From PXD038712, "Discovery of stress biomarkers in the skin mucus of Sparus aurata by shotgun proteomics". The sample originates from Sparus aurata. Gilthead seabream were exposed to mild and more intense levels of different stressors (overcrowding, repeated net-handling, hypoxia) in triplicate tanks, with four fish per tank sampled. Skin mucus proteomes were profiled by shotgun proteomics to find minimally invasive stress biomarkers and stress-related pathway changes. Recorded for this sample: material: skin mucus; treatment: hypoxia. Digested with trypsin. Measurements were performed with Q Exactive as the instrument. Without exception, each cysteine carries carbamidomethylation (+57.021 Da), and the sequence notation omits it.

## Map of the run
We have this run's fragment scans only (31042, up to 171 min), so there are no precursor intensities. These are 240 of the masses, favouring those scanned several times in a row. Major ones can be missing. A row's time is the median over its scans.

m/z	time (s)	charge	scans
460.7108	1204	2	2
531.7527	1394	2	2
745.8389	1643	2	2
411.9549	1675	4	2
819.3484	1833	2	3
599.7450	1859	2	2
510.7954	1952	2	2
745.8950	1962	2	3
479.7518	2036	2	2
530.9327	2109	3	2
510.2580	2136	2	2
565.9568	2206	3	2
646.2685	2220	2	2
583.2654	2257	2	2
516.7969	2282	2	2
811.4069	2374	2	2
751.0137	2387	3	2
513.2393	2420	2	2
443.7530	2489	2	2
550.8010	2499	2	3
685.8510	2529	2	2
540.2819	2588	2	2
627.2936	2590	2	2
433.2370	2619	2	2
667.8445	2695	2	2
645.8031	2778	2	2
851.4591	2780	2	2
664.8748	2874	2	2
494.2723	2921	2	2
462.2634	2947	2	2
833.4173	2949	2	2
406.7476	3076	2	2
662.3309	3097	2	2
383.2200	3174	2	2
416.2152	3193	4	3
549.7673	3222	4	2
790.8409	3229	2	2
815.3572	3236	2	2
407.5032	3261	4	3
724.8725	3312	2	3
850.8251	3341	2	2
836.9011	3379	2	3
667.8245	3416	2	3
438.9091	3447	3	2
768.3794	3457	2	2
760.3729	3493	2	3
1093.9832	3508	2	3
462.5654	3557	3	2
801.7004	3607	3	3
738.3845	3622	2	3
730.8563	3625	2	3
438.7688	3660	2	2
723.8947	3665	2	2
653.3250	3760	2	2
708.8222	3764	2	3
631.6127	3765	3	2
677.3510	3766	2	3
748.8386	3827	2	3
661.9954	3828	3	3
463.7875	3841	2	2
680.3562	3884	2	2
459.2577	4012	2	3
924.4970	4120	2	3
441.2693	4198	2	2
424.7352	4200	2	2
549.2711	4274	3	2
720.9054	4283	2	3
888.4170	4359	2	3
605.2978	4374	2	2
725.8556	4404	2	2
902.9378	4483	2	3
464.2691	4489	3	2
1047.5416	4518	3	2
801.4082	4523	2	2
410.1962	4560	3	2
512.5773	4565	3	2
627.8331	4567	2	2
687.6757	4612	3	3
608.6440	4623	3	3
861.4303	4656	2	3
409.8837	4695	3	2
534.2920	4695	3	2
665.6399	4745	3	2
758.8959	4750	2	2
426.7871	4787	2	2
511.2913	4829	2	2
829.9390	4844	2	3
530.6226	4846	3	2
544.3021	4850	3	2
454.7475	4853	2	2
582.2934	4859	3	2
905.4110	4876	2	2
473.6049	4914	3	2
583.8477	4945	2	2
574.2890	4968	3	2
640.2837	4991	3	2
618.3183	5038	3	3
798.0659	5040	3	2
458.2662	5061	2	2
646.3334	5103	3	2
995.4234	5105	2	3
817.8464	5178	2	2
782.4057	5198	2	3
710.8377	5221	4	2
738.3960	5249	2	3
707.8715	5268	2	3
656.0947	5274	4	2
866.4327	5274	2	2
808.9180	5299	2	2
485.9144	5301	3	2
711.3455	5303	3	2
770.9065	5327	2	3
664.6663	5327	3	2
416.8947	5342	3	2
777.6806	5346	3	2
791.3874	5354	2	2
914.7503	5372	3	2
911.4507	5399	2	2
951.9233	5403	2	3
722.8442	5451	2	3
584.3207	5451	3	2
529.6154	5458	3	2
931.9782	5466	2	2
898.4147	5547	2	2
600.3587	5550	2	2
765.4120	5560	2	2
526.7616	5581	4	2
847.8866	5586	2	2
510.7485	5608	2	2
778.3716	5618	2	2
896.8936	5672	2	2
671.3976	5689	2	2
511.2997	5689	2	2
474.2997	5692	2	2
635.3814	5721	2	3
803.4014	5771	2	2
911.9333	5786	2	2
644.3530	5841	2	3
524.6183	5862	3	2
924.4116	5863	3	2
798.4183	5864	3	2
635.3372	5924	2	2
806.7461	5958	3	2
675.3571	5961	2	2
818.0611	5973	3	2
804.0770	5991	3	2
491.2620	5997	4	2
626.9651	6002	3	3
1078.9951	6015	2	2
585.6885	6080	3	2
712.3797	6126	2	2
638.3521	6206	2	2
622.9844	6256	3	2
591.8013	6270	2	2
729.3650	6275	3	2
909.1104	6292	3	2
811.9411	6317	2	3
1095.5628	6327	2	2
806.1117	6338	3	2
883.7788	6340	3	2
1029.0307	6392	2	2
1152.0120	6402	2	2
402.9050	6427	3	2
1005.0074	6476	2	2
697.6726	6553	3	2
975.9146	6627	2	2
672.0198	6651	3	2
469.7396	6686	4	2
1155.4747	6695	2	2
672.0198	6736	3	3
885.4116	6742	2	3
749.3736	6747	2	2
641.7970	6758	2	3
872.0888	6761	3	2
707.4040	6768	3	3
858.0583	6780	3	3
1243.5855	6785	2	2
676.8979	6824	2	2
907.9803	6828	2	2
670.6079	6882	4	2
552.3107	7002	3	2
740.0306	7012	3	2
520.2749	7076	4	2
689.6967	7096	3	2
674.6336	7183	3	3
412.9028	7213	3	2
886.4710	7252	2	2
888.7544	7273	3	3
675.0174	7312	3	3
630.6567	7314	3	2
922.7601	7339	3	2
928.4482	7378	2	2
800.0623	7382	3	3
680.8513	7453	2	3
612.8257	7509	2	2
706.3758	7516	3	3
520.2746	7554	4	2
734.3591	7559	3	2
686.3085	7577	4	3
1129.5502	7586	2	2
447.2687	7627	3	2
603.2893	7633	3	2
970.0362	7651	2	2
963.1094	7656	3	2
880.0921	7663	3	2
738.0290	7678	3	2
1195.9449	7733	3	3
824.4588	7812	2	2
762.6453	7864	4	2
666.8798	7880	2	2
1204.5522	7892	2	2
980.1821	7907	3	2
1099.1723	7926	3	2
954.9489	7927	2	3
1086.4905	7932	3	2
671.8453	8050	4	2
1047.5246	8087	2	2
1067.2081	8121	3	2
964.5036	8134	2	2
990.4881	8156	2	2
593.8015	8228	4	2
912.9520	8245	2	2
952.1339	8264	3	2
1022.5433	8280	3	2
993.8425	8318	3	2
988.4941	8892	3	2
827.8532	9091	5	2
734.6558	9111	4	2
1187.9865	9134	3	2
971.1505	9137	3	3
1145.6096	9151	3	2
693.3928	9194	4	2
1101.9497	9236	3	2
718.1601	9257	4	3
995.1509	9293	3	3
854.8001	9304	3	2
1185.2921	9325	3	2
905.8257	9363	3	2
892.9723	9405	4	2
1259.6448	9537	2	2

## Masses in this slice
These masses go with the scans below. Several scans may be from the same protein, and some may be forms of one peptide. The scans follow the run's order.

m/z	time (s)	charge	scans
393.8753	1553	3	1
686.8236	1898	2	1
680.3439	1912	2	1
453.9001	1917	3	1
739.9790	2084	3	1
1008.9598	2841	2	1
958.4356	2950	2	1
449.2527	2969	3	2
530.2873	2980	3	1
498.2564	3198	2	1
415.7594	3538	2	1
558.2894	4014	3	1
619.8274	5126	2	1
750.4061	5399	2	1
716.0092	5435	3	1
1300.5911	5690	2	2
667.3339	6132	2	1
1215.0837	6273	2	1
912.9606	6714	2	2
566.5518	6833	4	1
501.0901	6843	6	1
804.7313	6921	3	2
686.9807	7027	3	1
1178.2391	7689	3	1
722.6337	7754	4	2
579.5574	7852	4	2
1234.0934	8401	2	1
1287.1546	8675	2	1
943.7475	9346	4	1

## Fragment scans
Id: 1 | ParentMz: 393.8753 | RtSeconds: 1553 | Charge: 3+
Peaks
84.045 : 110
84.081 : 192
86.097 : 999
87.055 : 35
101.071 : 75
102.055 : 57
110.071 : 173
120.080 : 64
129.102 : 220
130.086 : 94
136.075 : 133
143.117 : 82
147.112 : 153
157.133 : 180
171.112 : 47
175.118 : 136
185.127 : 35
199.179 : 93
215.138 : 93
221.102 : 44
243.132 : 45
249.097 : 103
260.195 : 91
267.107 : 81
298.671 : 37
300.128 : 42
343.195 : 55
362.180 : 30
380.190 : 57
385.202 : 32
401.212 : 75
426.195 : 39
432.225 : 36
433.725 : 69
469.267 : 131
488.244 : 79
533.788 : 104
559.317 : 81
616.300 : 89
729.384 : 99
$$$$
Sequences that fit:
* ALEHLQSPER: 99%
Peaks accounted for: 84.05 = immonium E-H2O; 86.10 = immonium L/I; 101.07 = immonium Q; 102.06 = immonium E; 110.07 = immonium H; 157.13 = a2; 175.12 = y1; 185.13 = b2; 215.14 = internal LE-CO; 243.13 = internal LE; 249.10 = internal EH-H2O; 267.11 = internal EH; 362.18 = internal LEH-H2O; 380.19 = internal LEH; 401.21 = y3; 433.73 = y7^2; 488.24 = y4; 616.30 = y5; 729.38 = y6

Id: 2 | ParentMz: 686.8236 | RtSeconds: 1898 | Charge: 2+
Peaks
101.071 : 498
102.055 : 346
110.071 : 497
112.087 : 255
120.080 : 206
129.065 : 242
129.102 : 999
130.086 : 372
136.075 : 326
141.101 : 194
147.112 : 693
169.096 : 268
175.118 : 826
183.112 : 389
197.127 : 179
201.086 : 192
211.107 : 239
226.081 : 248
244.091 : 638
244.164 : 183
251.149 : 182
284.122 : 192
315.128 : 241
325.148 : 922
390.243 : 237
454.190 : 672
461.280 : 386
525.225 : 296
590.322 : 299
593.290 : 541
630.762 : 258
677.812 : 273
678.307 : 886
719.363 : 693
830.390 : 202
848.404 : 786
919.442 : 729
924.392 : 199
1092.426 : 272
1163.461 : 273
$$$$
Sequences that fit:
* [Gln->pyro-Glu]-QVNEAEEEASRK: 99%
Peaks accounted for: 101.07 = immonium Q; 102.06 = immonium E; 112.09 = immonium R-NH3; 129.10 = y1-H2O; 130.09 = y1-NH3; 147.11 = y1; 183.11 = a2; 201.09 = internal EA; 211.11 = b2; 226.08 = internal NE-H2O; 244.09 = internal NE; 315.13 = internal NEA; 325.15 = b3; 390.24 = y3; 454.19 = b4; 461.28 = y4; 525.23 = b5; 590.32 = y5; 677.81 = precursor-H2O^2; 678.31 = precursor-NH3^2; 719.36 = y6; 830.39 = y7-H2O; 848.40 = y7; 919.44 = y8

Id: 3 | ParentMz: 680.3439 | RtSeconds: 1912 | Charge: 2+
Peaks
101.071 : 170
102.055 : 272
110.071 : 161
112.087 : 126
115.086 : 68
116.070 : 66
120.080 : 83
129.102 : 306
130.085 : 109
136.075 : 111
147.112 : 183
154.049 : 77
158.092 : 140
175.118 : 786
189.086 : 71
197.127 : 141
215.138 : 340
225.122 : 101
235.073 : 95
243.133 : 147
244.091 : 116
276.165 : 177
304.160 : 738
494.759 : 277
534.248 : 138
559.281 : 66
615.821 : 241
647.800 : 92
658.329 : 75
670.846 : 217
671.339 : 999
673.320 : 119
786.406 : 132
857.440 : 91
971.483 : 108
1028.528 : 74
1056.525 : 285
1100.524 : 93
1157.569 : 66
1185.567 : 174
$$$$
Sequences that fit:
* ELENALRTEER: 99%
Peaks accounted for: 102.06 = a1; 112.09 = immonium R-NH3; 158.09 = y1-NH3; 175.12 = y1; 215.14 = a2; 225.12 = b2-H2O; 243.13 = b2; 244.09 = internal EN; 304.16 = y2; 494.76 = y8^2; 534.25 = y4; 559.28 = y9^2; 615.82 = y10^2; 671.34 = precursor-H2O^2; 673.32 = y5-NH3; 786.41 = y6-NH3; 857.44 = y7-NH3; 971.48 = y8-NH3; 1028.53 = a9; 1056.53 = b9; 1100.52 = y9-NH3; 1157.57 = a10; 1185.57 = b10

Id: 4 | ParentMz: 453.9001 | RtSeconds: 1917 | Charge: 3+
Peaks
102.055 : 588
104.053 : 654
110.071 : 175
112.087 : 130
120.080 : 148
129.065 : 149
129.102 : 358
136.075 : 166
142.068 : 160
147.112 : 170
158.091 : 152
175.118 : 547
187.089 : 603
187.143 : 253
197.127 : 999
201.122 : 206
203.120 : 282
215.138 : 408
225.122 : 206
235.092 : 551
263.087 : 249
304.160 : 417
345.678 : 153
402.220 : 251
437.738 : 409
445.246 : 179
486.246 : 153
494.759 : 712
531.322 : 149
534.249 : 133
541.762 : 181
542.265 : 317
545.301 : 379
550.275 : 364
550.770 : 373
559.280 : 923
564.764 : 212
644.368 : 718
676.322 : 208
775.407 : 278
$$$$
The same neutral mass as scan 3, in a different charge state and at about the same time. Shared peaks include scan 3's y1, y2, y4, y8^2 and y9^2.
Sequences that fit:
* ELENALRTEER: 99%
Peaks accounted for: 102.06 = a1; 112.09 = immonium R-NH3; 158.09 = y1-NH3; 175.12 = y1; 215.14 = a2; 225.12 = b2-H2O; 304.16 = y2; 345.68 = y5^2; 402.22 = y6^2; 437.74 = y7^2; 486.25 = y8-NH3^2; 494.76 = y8^2; 534.25 = y4; 550.28 = y9-H2O^2; 550.77 = y9-NH3^2; 559.28 = y9^2

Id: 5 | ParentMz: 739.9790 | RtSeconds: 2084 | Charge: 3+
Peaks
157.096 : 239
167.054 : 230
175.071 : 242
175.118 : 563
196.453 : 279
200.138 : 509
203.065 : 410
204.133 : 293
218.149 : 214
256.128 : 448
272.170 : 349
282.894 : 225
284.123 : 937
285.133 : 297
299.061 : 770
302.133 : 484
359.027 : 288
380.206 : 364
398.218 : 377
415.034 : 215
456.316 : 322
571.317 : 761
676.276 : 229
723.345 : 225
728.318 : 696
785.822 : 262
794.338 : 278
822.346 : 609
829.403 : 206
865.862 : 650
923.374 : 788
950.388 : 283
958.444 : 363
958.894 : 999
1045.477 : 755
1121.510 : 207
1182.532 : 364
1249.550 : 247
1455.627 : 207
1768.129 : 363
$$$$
Sequences that fit:
* DSVADSGMGSEHSEEEPTTPR: 99%
Peaks accounted for: 175.07 = a2; 175.12 = y1; 203.07 = b2; 272.17 = y2; 284.12 = b3-H2O; 302.13 = b3; 571.32 = y5; 728.32 = y13^2; 822.35 = y15^2; 829.40 = y7; 865.86 = y16^2; 950.39 = y18-NH3^2; 958.44 = y8; 958.89 = y18^2; 1045.48 = y9; 1182.53 = y10; 1455.63 = y13

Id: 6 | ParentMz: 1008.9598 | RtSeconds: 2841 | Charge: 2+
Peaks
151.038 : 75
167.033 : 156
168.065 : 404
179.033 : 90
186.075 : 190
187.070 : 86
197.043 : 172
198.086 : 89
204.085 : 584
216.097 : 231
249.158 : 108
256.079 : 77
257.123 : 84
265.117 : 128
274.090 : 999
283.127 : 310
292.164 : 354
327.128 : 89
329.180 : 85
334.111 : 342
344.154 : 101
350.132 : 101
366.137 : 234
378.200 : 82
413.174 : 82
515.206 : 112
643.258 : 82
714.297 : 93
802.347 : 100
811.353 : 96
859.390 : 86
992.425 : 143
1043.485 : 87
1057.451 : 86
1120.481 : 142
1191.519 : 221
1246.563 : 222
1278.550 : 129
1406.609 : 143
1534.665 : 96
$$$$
Sequences that fit:
* GEYKPSGSADQASQQSLYT: 99%
Peaks accounted for: 187.07 = b2; 198.09 = internal GSA-H2O; 216.10 = internal GSA; 265.12 = y2-H2O; 283.13 = y2; 329.18 = internal QSL; 344.15 = internal SQQ; 350.13 = b3; 378.20 = y3-H2O; 515.21 = internal PSGSAD; 802.35 = b16-H2O^2; 811.35 = b16^2; 859.39 = b9-H2O; 992.43 = b10; 1120.48 = b11; 1191.52 = b12; 1278.55 = b13; 1406.61 = b14; 1534.67 = b15

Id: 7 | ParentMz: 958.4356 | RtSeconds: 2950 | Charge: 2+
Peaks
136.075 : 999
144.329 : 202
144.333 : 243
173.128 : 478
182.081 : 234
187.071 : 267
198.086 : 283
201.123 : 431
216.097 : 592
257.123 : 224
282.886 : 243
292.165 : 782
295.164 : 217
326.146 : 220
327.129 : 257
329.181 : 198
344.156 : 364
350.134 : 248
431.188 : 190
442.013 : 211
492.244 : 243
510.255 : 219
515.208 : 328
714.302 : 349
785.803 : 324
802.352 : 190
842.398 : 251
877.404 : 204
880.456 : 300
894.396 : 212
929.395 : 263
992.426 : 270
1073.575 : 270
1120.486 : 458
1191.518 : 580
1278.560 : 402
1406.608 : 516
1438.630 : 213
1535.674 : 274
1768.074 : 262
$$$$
Relative to scan 6, the neutral mass is about 101.05 Da lighter. The peaks in common include that scan's b2, b3, b10, b11, b12, b13 and b14. Shifted by that mass: scan 6's y2 to 182.08 (y1 here).
Sequences that fit:
* GEYKPSGSADQASQQSLY: 99%
Peaks accounted for: 136.08 = immonium Y; 173.13 = internal SL-CO; 182.08 = y1; 187.07 = b2; 198.09 = internal SQ-H2O; 201.12 = internal SL; 216.10 = internal SQ; 257.12 = internal QQ; 292.17 = internal YK; 295.16 = y2; 326.15 = internal SQQ-H2O; 329.18 = internal QSL; 344.16 = internal SQQ; 350.13 = b3; 431.19 = internal SQQS; 492.24 = y4-H2O; 510.26 = y4; 515.21 = internal PSGSAD; 802.35 = b16-H2O^2; 877.40 = b9; 992.43 = b10; 1120.49 = b11; 1191.52 = b12; 1278.56 = b13; 1406.61 = b14; 1438.63 = y14

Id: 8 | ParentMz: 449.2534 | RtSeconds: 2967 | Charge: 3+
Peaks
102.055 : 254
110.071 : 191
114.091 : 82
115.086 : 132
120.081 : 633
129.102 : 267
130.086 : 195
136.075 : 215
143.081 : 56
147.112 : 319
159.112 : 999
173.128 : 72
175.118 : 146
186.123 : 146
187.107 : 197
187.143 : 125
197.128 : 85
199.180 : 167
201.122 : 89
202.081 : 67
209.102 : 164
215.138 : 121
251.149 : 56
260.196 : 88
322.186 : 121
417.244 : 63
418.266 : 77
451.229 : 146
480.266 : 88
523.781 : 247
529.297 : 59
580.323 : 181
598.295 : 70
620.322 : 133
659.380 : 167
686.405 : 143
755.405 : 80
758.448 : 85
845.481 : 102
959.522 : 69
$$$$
Sequences that fit:
* SVLSNSVNKLER: 99%
Peaks accounted for: 102.06 = immonium E; 159.11 = a2; 175.12 = y1; 187.11 = b2; 417.24 = y3; 480.27 = y8^2; 523.78 = y9^2; 580.32 = y10^2; 659.38 = y5; 758.45 = y6; 845.48 = y7; 959.52 = y8

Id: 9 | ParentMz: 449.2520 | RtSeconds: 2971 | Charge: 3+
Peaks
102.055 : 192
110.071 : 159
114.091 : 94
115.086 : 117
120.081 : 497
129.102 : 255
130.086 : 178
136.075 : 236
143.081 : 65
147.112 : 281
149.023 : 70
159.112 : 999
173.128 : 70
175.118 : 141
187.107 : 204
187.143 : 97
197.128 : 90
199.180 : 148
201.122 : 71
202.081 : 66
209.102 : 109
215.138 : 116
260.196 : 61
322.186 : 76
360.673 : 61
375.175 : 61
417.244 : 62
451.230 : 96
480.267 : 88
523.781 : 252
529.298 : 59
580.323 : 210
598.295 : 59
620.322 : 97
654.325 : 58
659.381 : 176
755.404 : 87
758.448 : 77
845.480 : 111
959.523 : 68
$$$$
Same precursor as scan 8 and at about the same time. The peaks in common include that scan's y3, y5, y6, y7, y8, y8^2, y9^2 and y10^2.
Sequences that fit:
* SVLSNSVNKLER: 99%
Peaks accounted for: 102.06 = immonium E; 159.11 = a2; 175.12 = y1; 187.11 = b2; 417.24 = y3; 480.27 = y8^2; 523.78 = y9^2; 580.32 = y10^2; 659.38 = y5; 758.45 = y6; 845.48 = y7; 959.52 = y8

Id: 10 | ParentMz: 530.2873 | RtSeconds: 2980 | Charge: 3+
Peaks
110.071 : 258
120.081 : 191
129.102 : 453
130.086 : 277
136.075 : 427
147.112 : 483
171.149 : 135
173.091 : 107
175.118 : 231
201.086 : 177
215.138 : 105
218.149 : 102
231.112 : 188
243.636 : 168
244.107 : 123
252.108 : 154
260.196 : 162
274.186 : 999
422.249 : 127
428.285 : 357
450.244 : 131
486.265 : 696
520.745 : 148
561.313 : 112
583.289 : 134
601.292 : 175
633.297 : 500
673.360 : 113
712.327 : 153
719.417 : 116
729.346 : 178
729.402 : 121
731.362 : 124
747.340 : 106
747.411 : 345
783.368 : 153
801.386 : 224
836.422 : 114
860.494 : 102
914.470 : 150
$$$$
Sequences that fit:
* VVNHPSLIQDPDVR: 99%
Peaks accounted for: 110.07 = immonium H; 171.15 = a2; 175.12 = y1; 243.64 = y4^2; 252.11 = internal NH; 274.19 = y2; 422.25 = a4; 450.24 = b4; 486.27 = y4; 601.29 = y5; 712.33 = y6-NH3; 719.42 = a7; 729.35 = y6; 729.40 = b7-H2O; 747.41 = b7; 860.49 = b8
Likely co-fragmented peptide: DVFRDPALK/2 at m/z 530.79, with 147.11 = y1; 260.20 = y2; 428.29 = y4; 633.30 = b5; 801.39 = b7; 914.47 = b8

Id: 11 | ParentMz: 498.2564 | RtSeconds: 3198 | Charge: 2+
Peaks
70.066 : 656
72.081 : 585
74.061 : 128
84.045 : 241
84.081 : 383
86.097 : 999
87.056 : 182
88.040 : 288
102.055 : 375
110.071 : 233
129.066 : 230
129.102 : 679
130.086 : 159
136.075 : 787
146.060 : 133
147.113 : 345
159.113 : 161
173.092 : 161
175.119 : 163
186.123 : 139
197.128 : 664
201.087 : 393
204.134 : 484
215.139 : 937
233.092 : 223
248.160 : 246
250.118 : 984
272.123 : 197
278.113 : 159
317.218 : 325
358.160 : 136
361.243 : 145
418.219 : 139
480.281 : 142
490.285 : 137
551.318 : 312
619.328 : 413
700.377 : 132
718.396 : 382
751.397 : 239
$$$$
Sequences that fit:
* NYVEELTK: 99%
Peaks accounted for: 72.08 = immonium V; 74.06 = immonium T; 84.05 = immonium E-H2O; 84.08 = immonium K-NH3; 86.10 = immonium L/I; 87.06 = a1; 102.06 = immonium E; 129.10 = y1-H2O; 130.09 = y1-NH3; 136.08 = immonium Y; 147.11 = y1; 197.13 = internal LT-H2O; 215.14 = internal LT; 248.16 = y2; 250.12 = a2; 278.11 = b2; 358.16 = internal VEE; 361.24 = y3; 490.29 = y4; 619.33 = y5; 718.40 = y6
Likely co-fragmented peptide: EIAEAYLGK/2 at m/z 497.27, with 204.13 = y2; 317.22 = y3; 480.28 = y4; 551.32 = y5; 751.40 = y7

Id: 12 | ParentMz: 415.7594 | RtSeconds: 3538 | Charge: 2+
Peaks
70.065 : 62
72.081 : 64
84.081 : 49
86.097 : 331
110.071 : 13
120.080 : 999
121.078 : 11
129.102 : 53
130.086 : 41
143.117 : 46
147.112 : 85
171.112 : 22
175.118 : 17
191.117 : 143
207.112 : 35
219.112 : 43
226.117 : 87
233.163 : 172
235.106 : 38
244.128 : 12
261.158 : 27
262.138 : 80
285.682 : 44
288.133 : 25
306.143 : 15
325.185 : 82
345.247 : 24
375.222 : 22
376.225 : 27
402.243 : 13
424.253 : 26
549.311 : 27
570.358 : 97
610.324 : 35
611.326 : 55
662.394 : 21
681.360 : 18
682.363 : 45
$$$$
Sequences that fit:
* LFPQVVK: 80%
* something else: 20%
Peaks accounted for: 70.07 = immonium P; 72.08 = immonium V; 84.08 = immonium K-NH3; 86.10 = immonium L/I; 120.08 = immonium F; 129.10 = y1-H2O; 130.09 = y1-NH3; 147.11 = y1; 226.12 = internal PQ; 233.16 = a2; 261.16 = b2; 285.68 = y5^2; 325.19 = internal PQV; 345.25 = y3; 424.25 = internal PQVV; 570.36 = y5

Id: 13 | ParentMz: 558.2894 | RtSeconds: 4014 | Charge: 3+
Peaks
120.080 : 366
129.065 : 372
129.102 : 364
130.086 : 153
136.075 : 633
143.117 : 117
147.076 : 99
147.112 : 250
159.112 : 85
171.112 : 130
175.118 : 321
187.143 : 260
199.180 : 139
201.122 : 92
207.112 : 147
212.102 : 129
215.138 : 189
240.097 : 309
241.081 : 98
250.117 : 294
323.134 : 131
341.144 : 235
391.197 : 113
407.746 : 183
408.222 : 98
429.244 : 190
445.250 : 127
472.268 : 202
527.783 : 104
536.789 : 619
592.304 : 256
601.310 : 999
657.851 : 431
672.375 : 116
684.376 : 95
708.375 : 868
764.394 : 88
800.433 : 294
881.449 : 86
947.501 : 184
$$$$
Sequences that fit:
* EQTLEEEIQLRER: 99%
Peaks accounted for: 175.12 = y1; 187.14 = internal TL-CO; 215.14 = internal TL; 240.10 = b2-H2O; 241.08 = b2-NH3; 341.14 = b3-H2O; 407.75 = y6^2; 472.27 = y7^2; 527.78 = y8-H2O^2; 536.79 = y8^2; 592.30 = y9-H2O^2; 601.31 = y9^2; 657.85 = y10^2; 684.38 = y5-NH3; 708.38 = y11^2

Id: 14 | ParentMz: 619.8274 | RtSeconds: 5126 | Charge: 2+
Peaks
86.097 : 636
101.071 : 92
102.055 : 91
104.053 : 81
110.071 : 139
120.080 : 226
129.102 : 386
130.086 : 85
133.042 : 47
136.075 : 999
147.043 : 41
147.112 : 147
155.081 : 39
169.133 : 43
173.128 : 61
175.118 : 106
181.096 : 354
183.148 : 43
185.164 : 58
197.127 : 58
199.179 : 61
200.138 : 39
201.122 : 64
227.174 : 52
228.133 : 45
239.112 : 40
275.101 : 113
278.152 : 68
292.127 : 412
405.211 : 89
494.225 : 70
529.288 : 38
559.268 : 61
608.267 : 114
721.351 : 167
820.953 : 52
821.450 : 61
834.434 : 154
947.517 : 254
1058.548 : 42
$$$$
Sequences that fit:
* YQLLLNSEMK: 99%
Peaks accounted for: 86.10 = immonium L/I; 101.07 = immonium Q; 102.06 = immonium E; 104.05 = immonium M; 129.10 = y1-H2O; 130.09 = y1-NH3; 136.08 = immonium Y; 147.11 = y1; 199.18 = internal LL-CO; 200.14 = internal LN-CO; 227.17 = internal LL; 228.13 = internal LN; 275.10 = b2-NH3; 278.15 = y2; 292.13 = b2; 405.21 = b3; 494.23 = y4; 529.29 = y9-H2O^2; 608.27 = y5; 721.35 = y6; 834.43 = y7; 947.52 = y8; 1058.55 = y9-NH3

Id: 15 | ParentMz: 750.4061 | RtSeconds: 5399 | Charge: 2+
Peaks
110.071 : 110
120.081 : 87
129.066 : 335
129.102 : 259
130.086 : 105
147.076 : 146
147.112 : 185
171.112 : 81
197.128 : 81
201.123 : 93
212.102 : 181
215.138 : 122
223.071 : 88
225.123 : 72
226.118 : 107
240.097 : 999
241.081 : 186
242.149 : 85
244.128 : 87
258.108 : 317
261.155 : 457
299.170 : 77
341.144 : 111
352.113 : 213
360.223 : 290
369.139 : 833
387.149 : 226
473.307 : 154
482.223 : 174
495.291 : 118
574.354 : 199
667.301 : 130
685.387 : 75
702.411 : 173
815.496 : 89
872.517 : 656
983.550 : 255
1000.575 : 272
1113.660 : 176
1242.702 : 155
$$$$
Sequences that fit:
* EQELQGLQTLVNK: 99%
Peaks accounted for: 129.10 = y1-H2O; 130.09 = y1-NH3; 147.11 = y1; 171.11 = internal GL; 197.13 = internal TL-H2O; 215.14 = internal TL; 240.10 = b2-H2O; 241.08 = b2-NH3; 242.15 = internal LQ; 244.13 = y2-NH3; 258.11 = b2; 261.16 = y2; 299.17 = internal LQG; 360.22 = y3; 369.14 = b3-H2O; 387.15 = b3; 473.31 = y4; 482.22 = b4-H2O; 574.35 = y5; 667.30 = b6-H2O; 685.39 = y6-NH3; 702.41 = y6; 815.50 = y7; 872.52 = y8; 983.55 = y9-NH3; 1000.58 = y9; 1113.66 = y10; 1242.70 = y11

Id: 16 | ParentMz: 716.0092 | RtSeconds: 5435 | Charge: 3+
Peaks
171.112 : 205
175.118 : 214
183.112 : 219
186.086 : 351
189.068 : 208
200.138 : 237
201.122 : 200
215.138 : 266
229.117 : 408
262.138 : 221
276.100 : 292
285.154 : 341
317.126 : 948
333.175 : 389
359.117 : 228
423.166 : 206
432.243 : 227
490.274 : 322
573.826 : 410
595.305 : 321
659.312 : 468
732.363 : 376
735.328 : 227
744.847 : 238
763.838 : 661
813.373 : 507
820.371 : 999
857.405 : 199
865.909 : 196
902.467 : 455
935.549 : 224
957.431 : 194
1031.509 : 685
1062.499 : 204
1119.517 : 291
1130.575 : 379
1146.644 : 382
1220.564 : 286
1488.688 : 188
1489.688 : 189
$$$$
Sequences that fit:
* MGQVEIDDQVEGLHYVADK: 99%
Peaks accounted for: 189.07 = b2; 262.14 = y2; 285.15 = internal GQV; 317.13 = b3; 333.18 = y3; 359.12 = internal DDQ; 432.24 = y4; 595.31 = y5; 732.36 = y6; 744.85 = y13^2; 865.91 = y15^2; 902.47 = y8; 1031.51 = y9; 1130.58 = y10; 1488.69 = y13; 1489.69 = y13 13C
Likely co-fragmented peptide: SGMFVVGPESAGAHPGPACYR/3 at m/z 716.33, with 175.12 = y1; 276.10 = b3; 423.17 = b4; 820.37 = y7; 957.43 = y8

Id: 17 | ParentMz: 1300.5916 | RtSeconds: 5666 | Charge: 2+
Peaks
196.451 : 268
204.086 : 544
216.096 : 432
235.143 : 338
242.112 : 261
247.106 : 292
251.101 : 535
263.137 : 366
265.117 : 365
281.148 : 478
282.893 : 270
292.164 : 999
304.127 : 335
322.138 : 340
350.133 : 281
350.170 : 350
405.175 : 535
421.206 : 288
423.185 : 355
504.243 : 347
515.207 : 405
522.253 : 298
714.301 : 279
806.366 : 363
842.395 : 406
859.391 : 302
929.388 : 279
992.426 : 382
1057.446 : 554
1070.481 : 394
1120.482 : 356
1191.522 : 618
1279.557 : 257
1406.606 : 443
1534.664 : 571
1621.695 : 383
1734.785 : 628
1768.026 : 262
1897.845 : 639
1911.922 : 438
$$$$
Against scan 6, this peptide measures about 583.26 Da heavier. Recurring here: that scan's b3, b10, b11, b12, b14 and b15.
Sequences that fit:
* GEYKPSGSADQASQQSLYTASYVY: 90%
Peaks accounted for: 216.10 = internal GSA; 242.11 = internal PSG; 263.14 = y2-H2O; 281.15 = y2; 322.14 = a3; 350.13 = b3; 350.17 = internal SYV; 421.21 = internal EYK; 423.19 = internal YTAS; 515.21 = internal PSGSAD; 806.37 = b8; 859.39 = b9-H2O; 992.43 = b10; 1070.48 = b21-NH3^2; 1120.48 = b11; 1191.52 = b12; 1406.61 = b14; 1534.66 = b15; 1621.70 = b16; 1734.79 = b17; 1897.85 = b18

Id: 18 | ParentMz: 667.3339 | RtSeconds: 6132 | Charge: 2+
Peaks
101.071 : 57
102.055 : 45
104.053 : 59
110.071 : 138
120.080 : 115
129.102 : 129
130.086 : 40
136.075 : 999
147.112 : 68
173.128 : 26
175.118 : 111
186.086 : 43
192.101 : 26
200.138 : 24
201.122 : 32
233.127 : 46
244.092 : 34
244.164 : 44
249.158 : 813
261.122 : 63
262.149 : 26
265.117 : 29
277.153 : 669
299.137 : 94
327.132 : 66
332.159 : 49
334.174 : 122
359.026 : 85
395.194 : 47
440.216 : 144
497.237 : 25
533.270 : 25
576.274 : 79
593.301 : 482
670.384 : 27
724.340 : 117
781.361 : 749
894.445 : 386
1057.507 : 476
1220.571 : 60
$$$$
Sequences that fit:
* IYYLGMPYASR: 99%
Peaks accounted for: 104.05 = immonium M; 136.08 = immonium Y; 175.12 = y1; 233.13 = internal PY-CO; 249.16 = a2; 261.12 = internal PY; 262.15 = y2; 277.15 = b2; 299.14 = internal YY-CO; 327.13 = internal YY; 332.16 = internal PYA; 334.17 = internal YLG; 440.22 = b3; 497.24 = internal YYLG; 576.27 = y5-NH3; 593.30 = y5; 724.34 = y6; 781.36 = y7; 894.45 = y8; 1057.51 = y9; 1220.57 = y10

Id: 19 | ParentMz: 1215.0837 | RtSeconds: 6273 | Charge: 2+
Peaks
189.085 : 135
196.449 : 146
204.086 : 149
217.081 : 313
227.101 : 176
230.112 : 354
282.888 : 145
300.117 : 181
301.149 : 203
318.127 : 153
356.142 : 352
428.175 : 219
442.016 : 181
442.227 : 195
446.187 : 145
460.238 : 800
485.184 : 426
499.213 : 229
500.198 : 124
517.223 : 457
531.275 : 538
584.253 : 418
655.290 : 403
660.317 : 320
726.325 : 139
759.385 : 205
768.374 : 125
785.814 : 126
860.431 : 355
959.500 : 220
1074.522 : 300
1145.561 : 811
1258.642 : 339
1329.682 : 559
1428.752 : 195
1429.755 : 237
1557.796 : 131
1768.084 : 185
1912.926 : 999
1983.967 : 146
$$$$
Sequences that fit:
* SETQAPEEEVAIADVTVEAPTDK: 99%
Peaks accounted for: 189.09 = a2; 217.08 = b2; 227.10 = internal PE; 230.11 = internal TQ; 300.12 = b3-H2O; 301.15 = internal TQA; 318.13 = b3; 356.14 = internal PEE; 428.18 = b4-H2O; 442.23 = y4-H2O; 446.19 = b4; 460.24 = y4; 485.18 = internal PEEE; 499.21 = b5-H2O; 500.20 = b5-NH3; 517.22 = b5; 531.28 = y5; 584.25 = internal PEEEV; 655.29 = internal PEEEVA; 660.32 = y6; 759.39 = y7; 860.43 = y8; 959.50 = y9; 1074.52 = y10; 1145.56 = y11; 1258.64 = y12; 1329.68 = y13; 1428.75 = y14; 1429.76 = y14 13C; 1557.80 = y15; 1912.93 = y18; 1983.97 = y19

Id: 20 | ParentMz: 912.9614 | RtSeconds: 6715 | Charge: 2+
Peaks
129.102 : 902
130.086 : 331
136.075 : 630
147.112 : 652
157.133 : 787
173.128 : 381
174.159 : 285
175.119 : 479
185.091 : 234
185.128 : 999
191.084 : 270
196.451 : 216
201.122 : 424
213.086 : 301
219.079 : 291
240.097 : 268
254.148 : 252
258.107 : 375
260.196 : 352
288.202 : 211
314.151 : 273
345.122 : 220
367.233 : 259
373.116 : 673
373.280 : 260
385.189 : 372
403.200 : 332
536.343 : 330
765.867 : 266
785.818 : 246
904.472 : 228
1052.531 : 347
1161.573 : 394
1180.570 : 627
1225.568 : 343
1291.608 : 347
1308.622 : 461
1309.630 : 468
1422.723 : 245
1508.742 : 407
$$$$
Sequences that fit:
* ALMSLQEEQEEYILK isolated at M+1: 99%
Peaks accounted for: 129.10 = y1-H2O; 130.09 = y1-NH3; 136.08 = immonium Y; 147.11 = y1; 157.13 = a2; 173.13 = internal SL-CO; 185.13 = b2; 191.08 = internal MS-CO; 201.12 = internal SL; 219.08 = internal MS; 240.10 = internal QE-H2O; 258.11 = internal QE; 260.20 = y2; 373.28 = y3; 385.19 = b4-H2O; 403.20 = b4; 536.34 = y4; 904.47 = y7-H2O; 1180.57 = y9; 1291.61 = y10-NH3; 1308.62 = y10; 1309.63 = y10 13C; 1508.74 = y12

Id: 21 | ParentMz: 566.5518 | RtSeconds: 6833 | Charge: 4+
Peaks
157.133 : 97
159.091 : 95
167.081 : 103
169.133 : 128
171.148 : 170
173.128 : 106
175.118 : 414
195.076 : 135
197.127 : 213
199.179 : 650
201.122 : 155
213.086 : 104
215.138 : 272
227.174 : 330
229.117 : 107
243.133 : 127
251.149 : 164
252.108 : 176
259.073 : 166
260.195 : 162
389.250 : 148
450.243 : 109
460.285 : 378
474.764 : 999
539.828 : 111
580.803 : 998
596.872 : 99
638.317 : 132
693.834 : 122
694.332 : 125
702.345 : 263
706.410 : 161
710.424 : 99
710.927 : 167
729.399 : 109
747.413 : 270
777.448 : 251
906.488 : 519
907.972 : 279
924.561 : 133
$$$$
Relative to scan 10, the neutral mass is about 674.34 Da heavier. Shared peaks include that scan's b4, b7 and y1. Shifted by that mass, divided by the ion's charge: that scan's y4^2 to 580.80 (y9^2 here).
Sequences that fit:
* VVNHPSLIQDPDVREFLER: 90%
Peaks accounted for: 171.15 = a2; 175.12 = y1; 450.24 = b4; 474.76 = y7^2; 580.80 = y9^2; 638.32 = y10^2; 693.83 = y11-NH3^2; 694.33 = y11-NH3^2 13C; 702.35 = y11^2; 729.40 = b7-H2O; 747.41 = b7

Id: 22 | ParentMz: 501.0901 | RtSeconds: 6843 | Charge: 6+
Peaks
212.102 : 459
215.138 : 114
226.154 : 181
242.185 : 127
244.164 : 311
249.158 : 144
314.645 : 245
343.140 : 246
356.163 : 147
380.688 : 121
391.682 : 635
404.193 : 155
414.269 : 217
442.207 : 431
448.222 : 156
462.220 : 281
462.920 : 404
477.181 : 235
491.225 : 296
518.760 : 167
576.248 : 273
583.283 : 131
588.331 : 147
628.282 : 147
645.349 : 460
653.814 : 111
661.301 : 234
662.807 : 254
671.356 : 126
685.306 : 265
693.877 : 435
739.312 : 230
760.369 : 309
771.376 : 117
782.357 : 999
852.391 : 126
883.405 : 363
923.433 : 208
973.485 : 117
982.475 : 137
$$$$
Sequences that fit:
* ALSDHHVYLEGTLLKPNMVTPGHSCPK: 99%
Peaks accounted for: 212.10 = internal PN; 215.14 = internal TL; 226.15 = y2-H2O; 242.19 = internal LK; 244.16 = y2; 314.65 = y5^2; 343.14 = internal PNM; 380.69 = b7^2; 391.68 = y7^2; 404.19 = y3; 442.21 = y8^2; 462.22 = b8^2; 477.18 = internal SDHH; 491.23 = y4; 518.76 = b9^2; 583.28 = b10^2; 628.28 = y5; 661.30 = b6; 662.81 = y12^2; 685.31 = y6; 760.37 = b7; 782.36 = y7; 883.41 = y8; 923.43 = b8; 982.48 = y9

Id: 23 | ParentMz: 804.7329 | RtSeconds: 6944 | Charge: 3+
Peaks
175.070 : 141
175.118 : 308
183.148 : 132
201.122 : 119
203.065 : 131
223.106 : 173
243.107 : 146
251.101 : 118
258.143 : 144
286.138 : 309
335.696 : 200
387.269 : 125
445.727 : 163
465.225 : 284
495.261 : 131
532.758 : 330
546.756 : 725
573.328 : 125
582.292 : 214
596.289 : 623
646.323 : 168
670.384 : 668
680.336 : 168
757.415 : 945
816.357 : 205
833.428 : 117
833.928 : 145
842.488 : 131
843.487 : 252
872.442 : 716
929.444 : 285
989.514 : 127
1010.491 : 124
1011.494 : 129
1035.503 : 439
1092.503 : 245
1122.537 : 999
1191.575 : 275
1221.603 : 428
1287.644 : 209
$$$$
Sequences that fit:
* DSPLEHHLYVVSYDSPGEIVR: 99%
Peaks accounted for: 175.07 = a2; 175.12 = y1; 203.07 = b2; 223.11 = internal SY-CO; 251.10 = internal SY; 335.70 = y6^2; 387.27 = y3; 465.23 = b8^2; 546.76 = b9^2; 573.33 = y5; 596.29 = b10^2; 670.38 = y6; 680.34 = b12-H2O^2; 757.42 = y7; 816.36 = b7; 872.44 = y8; 929.44 = b8; 1035.50 = y9; 1092.50 = b9; 1122.54 = y10; 1191.58 = b10; 1221.60 = y11

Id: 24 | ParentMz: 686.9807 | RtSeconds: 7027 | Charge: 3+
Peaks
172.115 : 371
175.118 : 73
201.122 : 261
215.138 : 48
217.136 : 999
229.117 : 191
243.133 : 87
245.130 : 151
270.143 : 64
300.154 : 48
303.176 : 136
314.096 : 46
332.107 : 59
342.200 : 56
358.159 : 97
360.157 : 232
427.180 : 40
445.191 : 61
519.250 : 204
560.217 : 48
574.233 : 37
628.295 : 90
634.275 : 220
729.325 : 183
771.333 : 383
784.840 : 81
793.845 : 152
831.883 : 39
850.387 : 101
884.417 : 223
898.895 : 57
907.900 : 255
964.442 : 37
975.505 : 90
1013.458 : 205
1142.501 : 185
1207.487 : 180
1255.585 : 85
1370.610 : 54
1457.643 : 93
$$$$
Sequences that fit:
* MIDLESDLEELHDSEQR: 99%
Peaks accounted for: 175.12 = y1; 201.12 = internal ID-CO; 215.14 = internal LE-CO; 217.14 = a2; 229.12 = internal ID; 243.13 = internal LE; 245.13 = b2; 303.18 = y2; 314.10 = internal ESD-H2O; 332.11 = internal ESD; 342.20 = internal IDL; 358.16 = internal DLE; 360.16 = b3; 445.19 = internal DLES; 519.25 = y4; 628.30 = y10^2; 634.28 = y5; 729.33 = y12^2; 771.33 = y6; 784.84 = y13-H2O^2; 793.85 = y13^2; 850.39 = y14^2; 884.42 = y7; 898.90 = y15-H2O^2; 907.90 = y15^2; 964.44 = y16^2; 1013.46 = y8; 1142.50 = y9; 1255.59 = y10; 1370.61 = y11; 1457.64 = y12

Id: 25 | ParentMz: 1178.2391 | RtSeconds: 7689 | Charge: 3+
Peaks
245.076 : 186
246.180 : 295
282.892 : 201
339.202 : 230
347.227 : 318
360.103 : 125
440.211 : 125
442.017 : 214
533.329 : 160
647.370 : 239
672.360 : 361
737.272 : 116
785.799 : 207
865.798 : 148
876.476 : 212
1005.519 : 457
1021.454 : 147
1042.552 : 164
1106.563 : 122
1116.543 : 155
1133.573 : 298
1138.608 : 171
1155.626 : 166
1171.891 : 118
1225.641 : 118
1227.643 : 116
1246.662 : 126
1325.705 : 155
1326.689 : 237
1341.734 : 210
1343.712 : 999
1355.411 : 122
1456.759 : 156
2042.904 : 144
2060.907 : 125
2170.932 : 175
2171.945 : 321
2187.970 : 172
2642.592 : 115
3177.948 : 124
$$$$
Sequences that fit:
* QTLDSLRLDLSVDDEDEDQPLQEQTNSVTKV isolated at M+2: 90%
Peaks accounted for: 245.08 = internal DE; 246.18 = y2; 339.20 = internal QPL; 347.23 = y3; 360.10 = internal DDE; 440.21 = b4-H2O; 533.33 = y5; 647.37 = y6; 672.36 = y12^2; 876.48 = y8; 1005.52 = y9; 1021.45 = b18-H2O^2; 1042.55 = b9; 1116.54 = y10-NH3; 1133.57 = y10; 1138.61 = b10-NH3; 1155.63 = b10; 1171.89 = precursor-NH3^3; 1225.64 = b11-NH3; 1246.66 = y11; 1325.71 = y12-H2O; 1326.69 = y12-NH3; 1341.73 = b12; 1343.71 = y12; 1456.76 = b13; 2042.90 = b18-NH3; 2170.93 = b19-NH3; 2171.95 = y19-H2O; 2187.97 = b19

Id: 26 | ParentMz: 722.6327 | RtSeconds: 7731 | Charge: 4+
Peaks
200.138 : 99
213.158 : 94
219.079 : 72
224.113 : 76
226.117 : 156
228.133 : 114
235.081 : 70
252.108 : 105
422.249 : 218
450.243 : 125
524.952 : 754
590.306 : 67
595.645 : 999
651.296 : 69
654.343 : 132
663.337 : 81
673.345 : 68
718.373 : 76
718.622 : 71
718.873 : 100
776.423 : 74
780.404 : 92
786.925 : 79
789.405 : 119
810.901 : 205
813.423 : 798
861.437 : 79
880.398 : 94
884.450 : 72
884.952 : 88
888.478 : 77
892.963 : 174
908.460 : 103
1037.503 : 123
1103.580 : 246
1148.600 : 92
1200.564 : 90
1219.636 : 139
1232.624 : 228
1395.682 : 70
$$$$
Compared with scan 21, the neutral mass is about 624.32 Da heavier. The peaks in common include scan 21's b4. Shifted by that mass, divided by the ion's charge: scan 21's y7^2 to 786.93 (y12^2 here), y9^2 to 892.96 (y14^2 here).
Sequences that fit:
* VVNHPSLIQDPDVREFLEREELPR: 60%
* something else: 40%
Peaks accounted for: 224.11 = internal NH-CO; 252.11 = internal NH; 422.25 = a4; 450.24 = b4; 524.95 = y12^3; 595.65 = y14^3; 654.34 = internal PSLIQD; 718.37 = precursor-NH3^4; 718.62 = precursor-NH3^4 13C; 718.87 = precursor-NH3^4 13C2; 786.93 = y12^2; 813.42 = y20^3; 884.45 = y14-NH3^2; 884.95 = y14-NH3^2 13C; 892.96 = y14^2; 1103.58 = b10; 1219.64 = y20^2

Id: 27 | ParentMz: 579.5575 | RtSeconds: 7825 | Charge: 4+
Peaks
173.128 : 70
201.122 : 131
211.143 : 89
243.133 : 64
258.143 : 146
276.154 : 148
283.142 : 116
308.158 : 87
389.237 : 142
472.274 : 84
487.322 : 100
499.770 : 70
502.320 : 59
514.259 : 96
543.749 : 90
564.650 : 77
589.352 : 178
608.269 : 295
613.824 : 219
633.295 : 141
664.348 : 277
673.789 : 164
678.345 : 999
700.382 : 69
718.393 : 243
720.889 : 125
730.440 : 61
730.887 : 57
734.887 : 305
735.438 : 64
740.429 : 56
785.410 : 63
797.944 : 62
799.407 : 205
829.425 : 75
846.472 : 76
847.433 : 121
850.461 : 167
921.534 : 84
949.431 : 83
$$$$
Sequences that fit:
* LREDSQLRVEELEESLLEK: 99%
Peaks accounted for: 173.13 = internal SL-CO; 201.12 = internal SL; 243.13 = internal EL; 258.14 = y2-H2O; 276.15 = y2; 389.24 = y3; 499.77 = b8^2; 502.32 = y4; 514.26 = b4; 589.35 = y5; 613.82 = b10^2; 678.35 = b11^2; 700.38 = y6-H2O; 718.39 = y6; 734.89 = b12^2; 785.41 = y13-NH3^2; 799.41 = b13^2; 829.43 = y7-H2O; 847.43 = y7

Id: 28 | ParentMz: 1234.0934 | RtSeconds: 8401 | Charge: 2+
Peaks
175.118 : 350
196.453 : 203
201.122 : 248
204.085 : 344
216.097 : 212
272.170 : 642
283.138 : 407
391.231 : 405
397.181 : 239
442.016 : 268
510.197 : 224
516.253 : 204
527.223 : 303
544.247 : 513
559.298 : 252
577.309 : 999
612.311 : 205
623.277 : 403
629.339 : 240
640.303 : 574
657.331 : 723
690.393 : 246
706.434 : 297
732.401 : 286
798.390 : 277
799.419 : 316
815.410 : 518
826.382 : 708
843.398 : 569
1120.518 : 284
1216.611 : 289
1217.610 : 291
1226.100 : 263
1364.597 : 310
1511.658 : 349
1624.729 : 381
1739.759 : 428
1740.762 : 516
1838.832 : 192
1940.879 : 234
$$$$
Sequences that fit:
* KLSQATVDLFEDEGSDLFAEPR: 90%
Peaks accounted for: 175.12 = y1; 272.17 = y2; 732.40 = y6; 1120.52 = y10; 1364.60 = y12; 1511.66 = y13; 1624.73 = y14; 1739.76 = y15; 1740.76 = y15 13C; 1838.83 = y16

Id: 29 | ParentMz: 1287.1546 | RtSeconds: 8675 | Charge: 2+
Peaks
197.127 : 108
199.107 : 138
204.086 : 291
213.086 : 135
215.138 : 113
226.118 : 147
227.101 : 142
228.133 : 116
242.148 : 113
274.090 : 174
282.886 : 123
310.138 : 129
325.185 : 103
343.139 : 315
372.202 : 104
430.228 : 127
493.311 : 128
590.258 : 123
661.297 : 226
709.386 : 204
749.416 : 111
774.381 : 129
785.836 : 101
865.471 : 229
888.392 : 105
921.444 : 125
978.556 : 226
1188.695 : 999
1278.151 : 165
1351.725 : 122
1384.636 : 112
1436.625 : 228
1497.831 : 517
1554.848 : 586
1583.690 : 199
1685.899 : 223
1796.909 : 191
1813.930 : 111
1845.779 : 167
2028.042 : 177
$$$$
Sequences that fit:
* SSWWGGVQMGPPDPILGVSEAFKK: 90%
Peaks accounted for: 213.09 = internal PD; 228.13 = internal VQ; 310.14 = internal PPD; 343.14 = b3-H2O; 493.31 = y4; 709.39 = y6; 749.42 = y14^2; 865.47 = y8; 888.39 = b8; 978.56 = y9; 1188.70 = y11; 1278.15 = precursor-H2O^2; 1497.83 = y14; 1554.85 = y15; 1685.90 = y16; 1796.91 = y17-NH3; 1813.93 = y17

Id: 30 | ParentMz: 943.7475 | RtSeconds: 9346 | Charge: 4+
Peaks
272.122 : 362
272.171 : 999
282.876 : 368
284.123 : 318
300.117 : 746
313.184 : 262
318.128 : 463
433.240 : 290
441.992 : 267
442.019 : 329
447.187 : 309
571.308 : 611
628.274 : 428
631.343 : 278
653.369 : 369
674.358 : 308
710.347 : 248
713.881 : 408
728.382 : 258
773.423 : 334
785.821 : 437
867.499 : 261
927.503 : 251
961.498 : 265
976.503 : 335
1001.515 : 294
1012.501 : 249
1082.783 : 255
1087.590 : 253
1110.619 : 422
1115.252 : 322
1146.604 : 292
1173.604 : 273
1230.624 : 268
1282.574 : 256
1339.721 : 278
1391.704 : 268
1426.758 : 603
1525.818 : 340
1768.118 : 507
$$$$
Sequences that fit:
* TSELNSTIFRLETELAEALQVSTQATATLHLQQK: 60%
* something else: 40%
Peaks accounted for: 272.12 = internal AEA; 300.12 = b3-H2O; 313.18 = internal ALQ; 318.13 = b3; 653.37 = y5; 713.88 = y13^2; 867.50 = y7; 1110.62 = y10; 1173.60 = b21^2; 1339.72 = y12; 1391.70 = b12; 1426.76 = y13; 1525.82 = y14

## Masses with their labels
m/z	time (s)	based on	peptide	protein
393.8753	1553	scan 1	ALEHLQSPER	NUP160
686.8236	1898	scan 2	[Gln->pyro-Glu]-QVNEAEEEASRK	Myosin tail domain-containing protein (A0A671VLB5)
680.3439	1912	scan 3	ELENALRTEER	Myosin tail domain-containing protein (A0A671VLB5)
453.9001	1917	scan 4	ELENALRTEER	Myosin tail domain-containing protein (A0A671VLB5)
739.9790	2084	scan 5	DSVADSGMGSEHSEEEPTTPR	Myosin tail domain-containing protein (A0A671VLB5)
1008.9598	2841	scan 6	GEYKPSGSADQASQQSLYT	aldob
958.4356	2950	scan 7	GEYKPSGSADQASQQSLY	aldob
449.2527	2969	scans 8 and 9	SVLSNSVNKLER	Myosin tail domain-containing protein (A0A671VLB5)
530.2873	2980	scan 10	VVNHPSLIQDPDVR	SNX1
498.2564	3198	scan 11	NYVEELTK	Myosin tail domain-containing protein (A0A671VLB5)
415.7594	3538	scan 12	LFPQVVK (uncertain)	aldob, if the peptide is right
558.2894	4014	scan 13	EQTLEEEIQLRER	Myosin tail domain-containing protein (A0A671VLB5)
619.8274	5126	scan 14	YQLLLNSEMK	Myosin tail domain-containing protein (A0A671VLB5)
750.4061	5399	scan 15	EQELQGLQTLVNK	Myosin tail domain-containing protein (A0A671VLB5)
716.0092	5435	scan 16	MGQVEIDDQVEGLHYVADK	DPP9
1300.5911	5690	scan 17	GEYKPSGSADQASQQSLYTASYVY	aldob
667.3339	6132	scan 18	IYYLGMPYASR	DPP9
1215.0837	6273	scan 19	SETQAPEEEVAIADVTVEAPTDK	SNX1
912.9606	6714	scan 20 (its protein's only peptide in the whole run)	ALMSLQEEQEEYILK isolated at M+1	DEF6 (rests on one peptide)
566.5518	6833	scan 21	VVNHPSLIQDPDVREFLER	SNX1
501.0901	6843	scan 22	ALSDHHVYLEGTLLKPNMVTPGHSCPK	aldob
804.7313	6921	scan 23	DSPLEHHLYVVSYDSPGEIVR	DPP9
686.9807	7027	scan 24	MIDLESDLEELHDSEQR	Myosin tail domain-containing protein (A0A671VLB5)
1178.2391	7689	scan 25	QTLDSLRLDLSVDDEDEDQPLQEQTNSVTKV isolated at M+2	Myosin tail domain-containing protein (A0A671VLB5)
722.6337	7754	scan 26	VVNHPSLIQDPDVREFLEREELPR (uncertain)	SNX1, if the peptide is right
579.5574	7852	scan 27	LREDSQLRVEELEESLLEK	Myosin tail domain-containing protein (A0A671VLB5)
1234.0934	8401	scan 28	KLSQATVDLFEDEGSDLFAEPR	SNX1
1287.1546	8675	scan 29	SSWWGGVQMGPPDPILGVSEAFKK	GOT2
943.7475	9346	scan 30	TSELNSTIFRLETELAEALQVSTQATATLHLQQK (uncertain)	Myosin tail domain-containing protein (A0A671VLB5), if the peptide is right

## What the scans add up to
- Scans 2, 3, 4, 5, 8, 9, 11, 13, 14, 15, 24, 25 and 27: 11 peptides of Myosin tail domain-containing protein (LOC115593208, A0A671VLB5). These scans cover residues 383-403, 413-422, 584-591, 774-805, 818-830, 870-886, 955-965, 968-979, 1012-1023 and 1065-1095 of its 1095 residues. Scan 30 may belong here too.
- Scans 6, 7, 17 and 22: 4 peptides of Fructose-bisphosphate aldolase B (aldob, P53447). These scans cover residues 216-242 and 341-364 of its 364 residues. Scan 12 may belong here too.
- Scans 10, 19, 21 and 28: 4 peptides of Sorting nexin-1 (SNX1, A0A671VPE9). These scans cover residues 155-177, 249-270 and 538-556 of its 811 residues. Scan 26 may belong here too.
- Scans 16, 18 and 23: 3 peptides of dipeptidyl-peptidase IV (DPP9, A0A671VDL2). These scans cover residues 137-147, 589-609 and 766-784 of its 932 residues.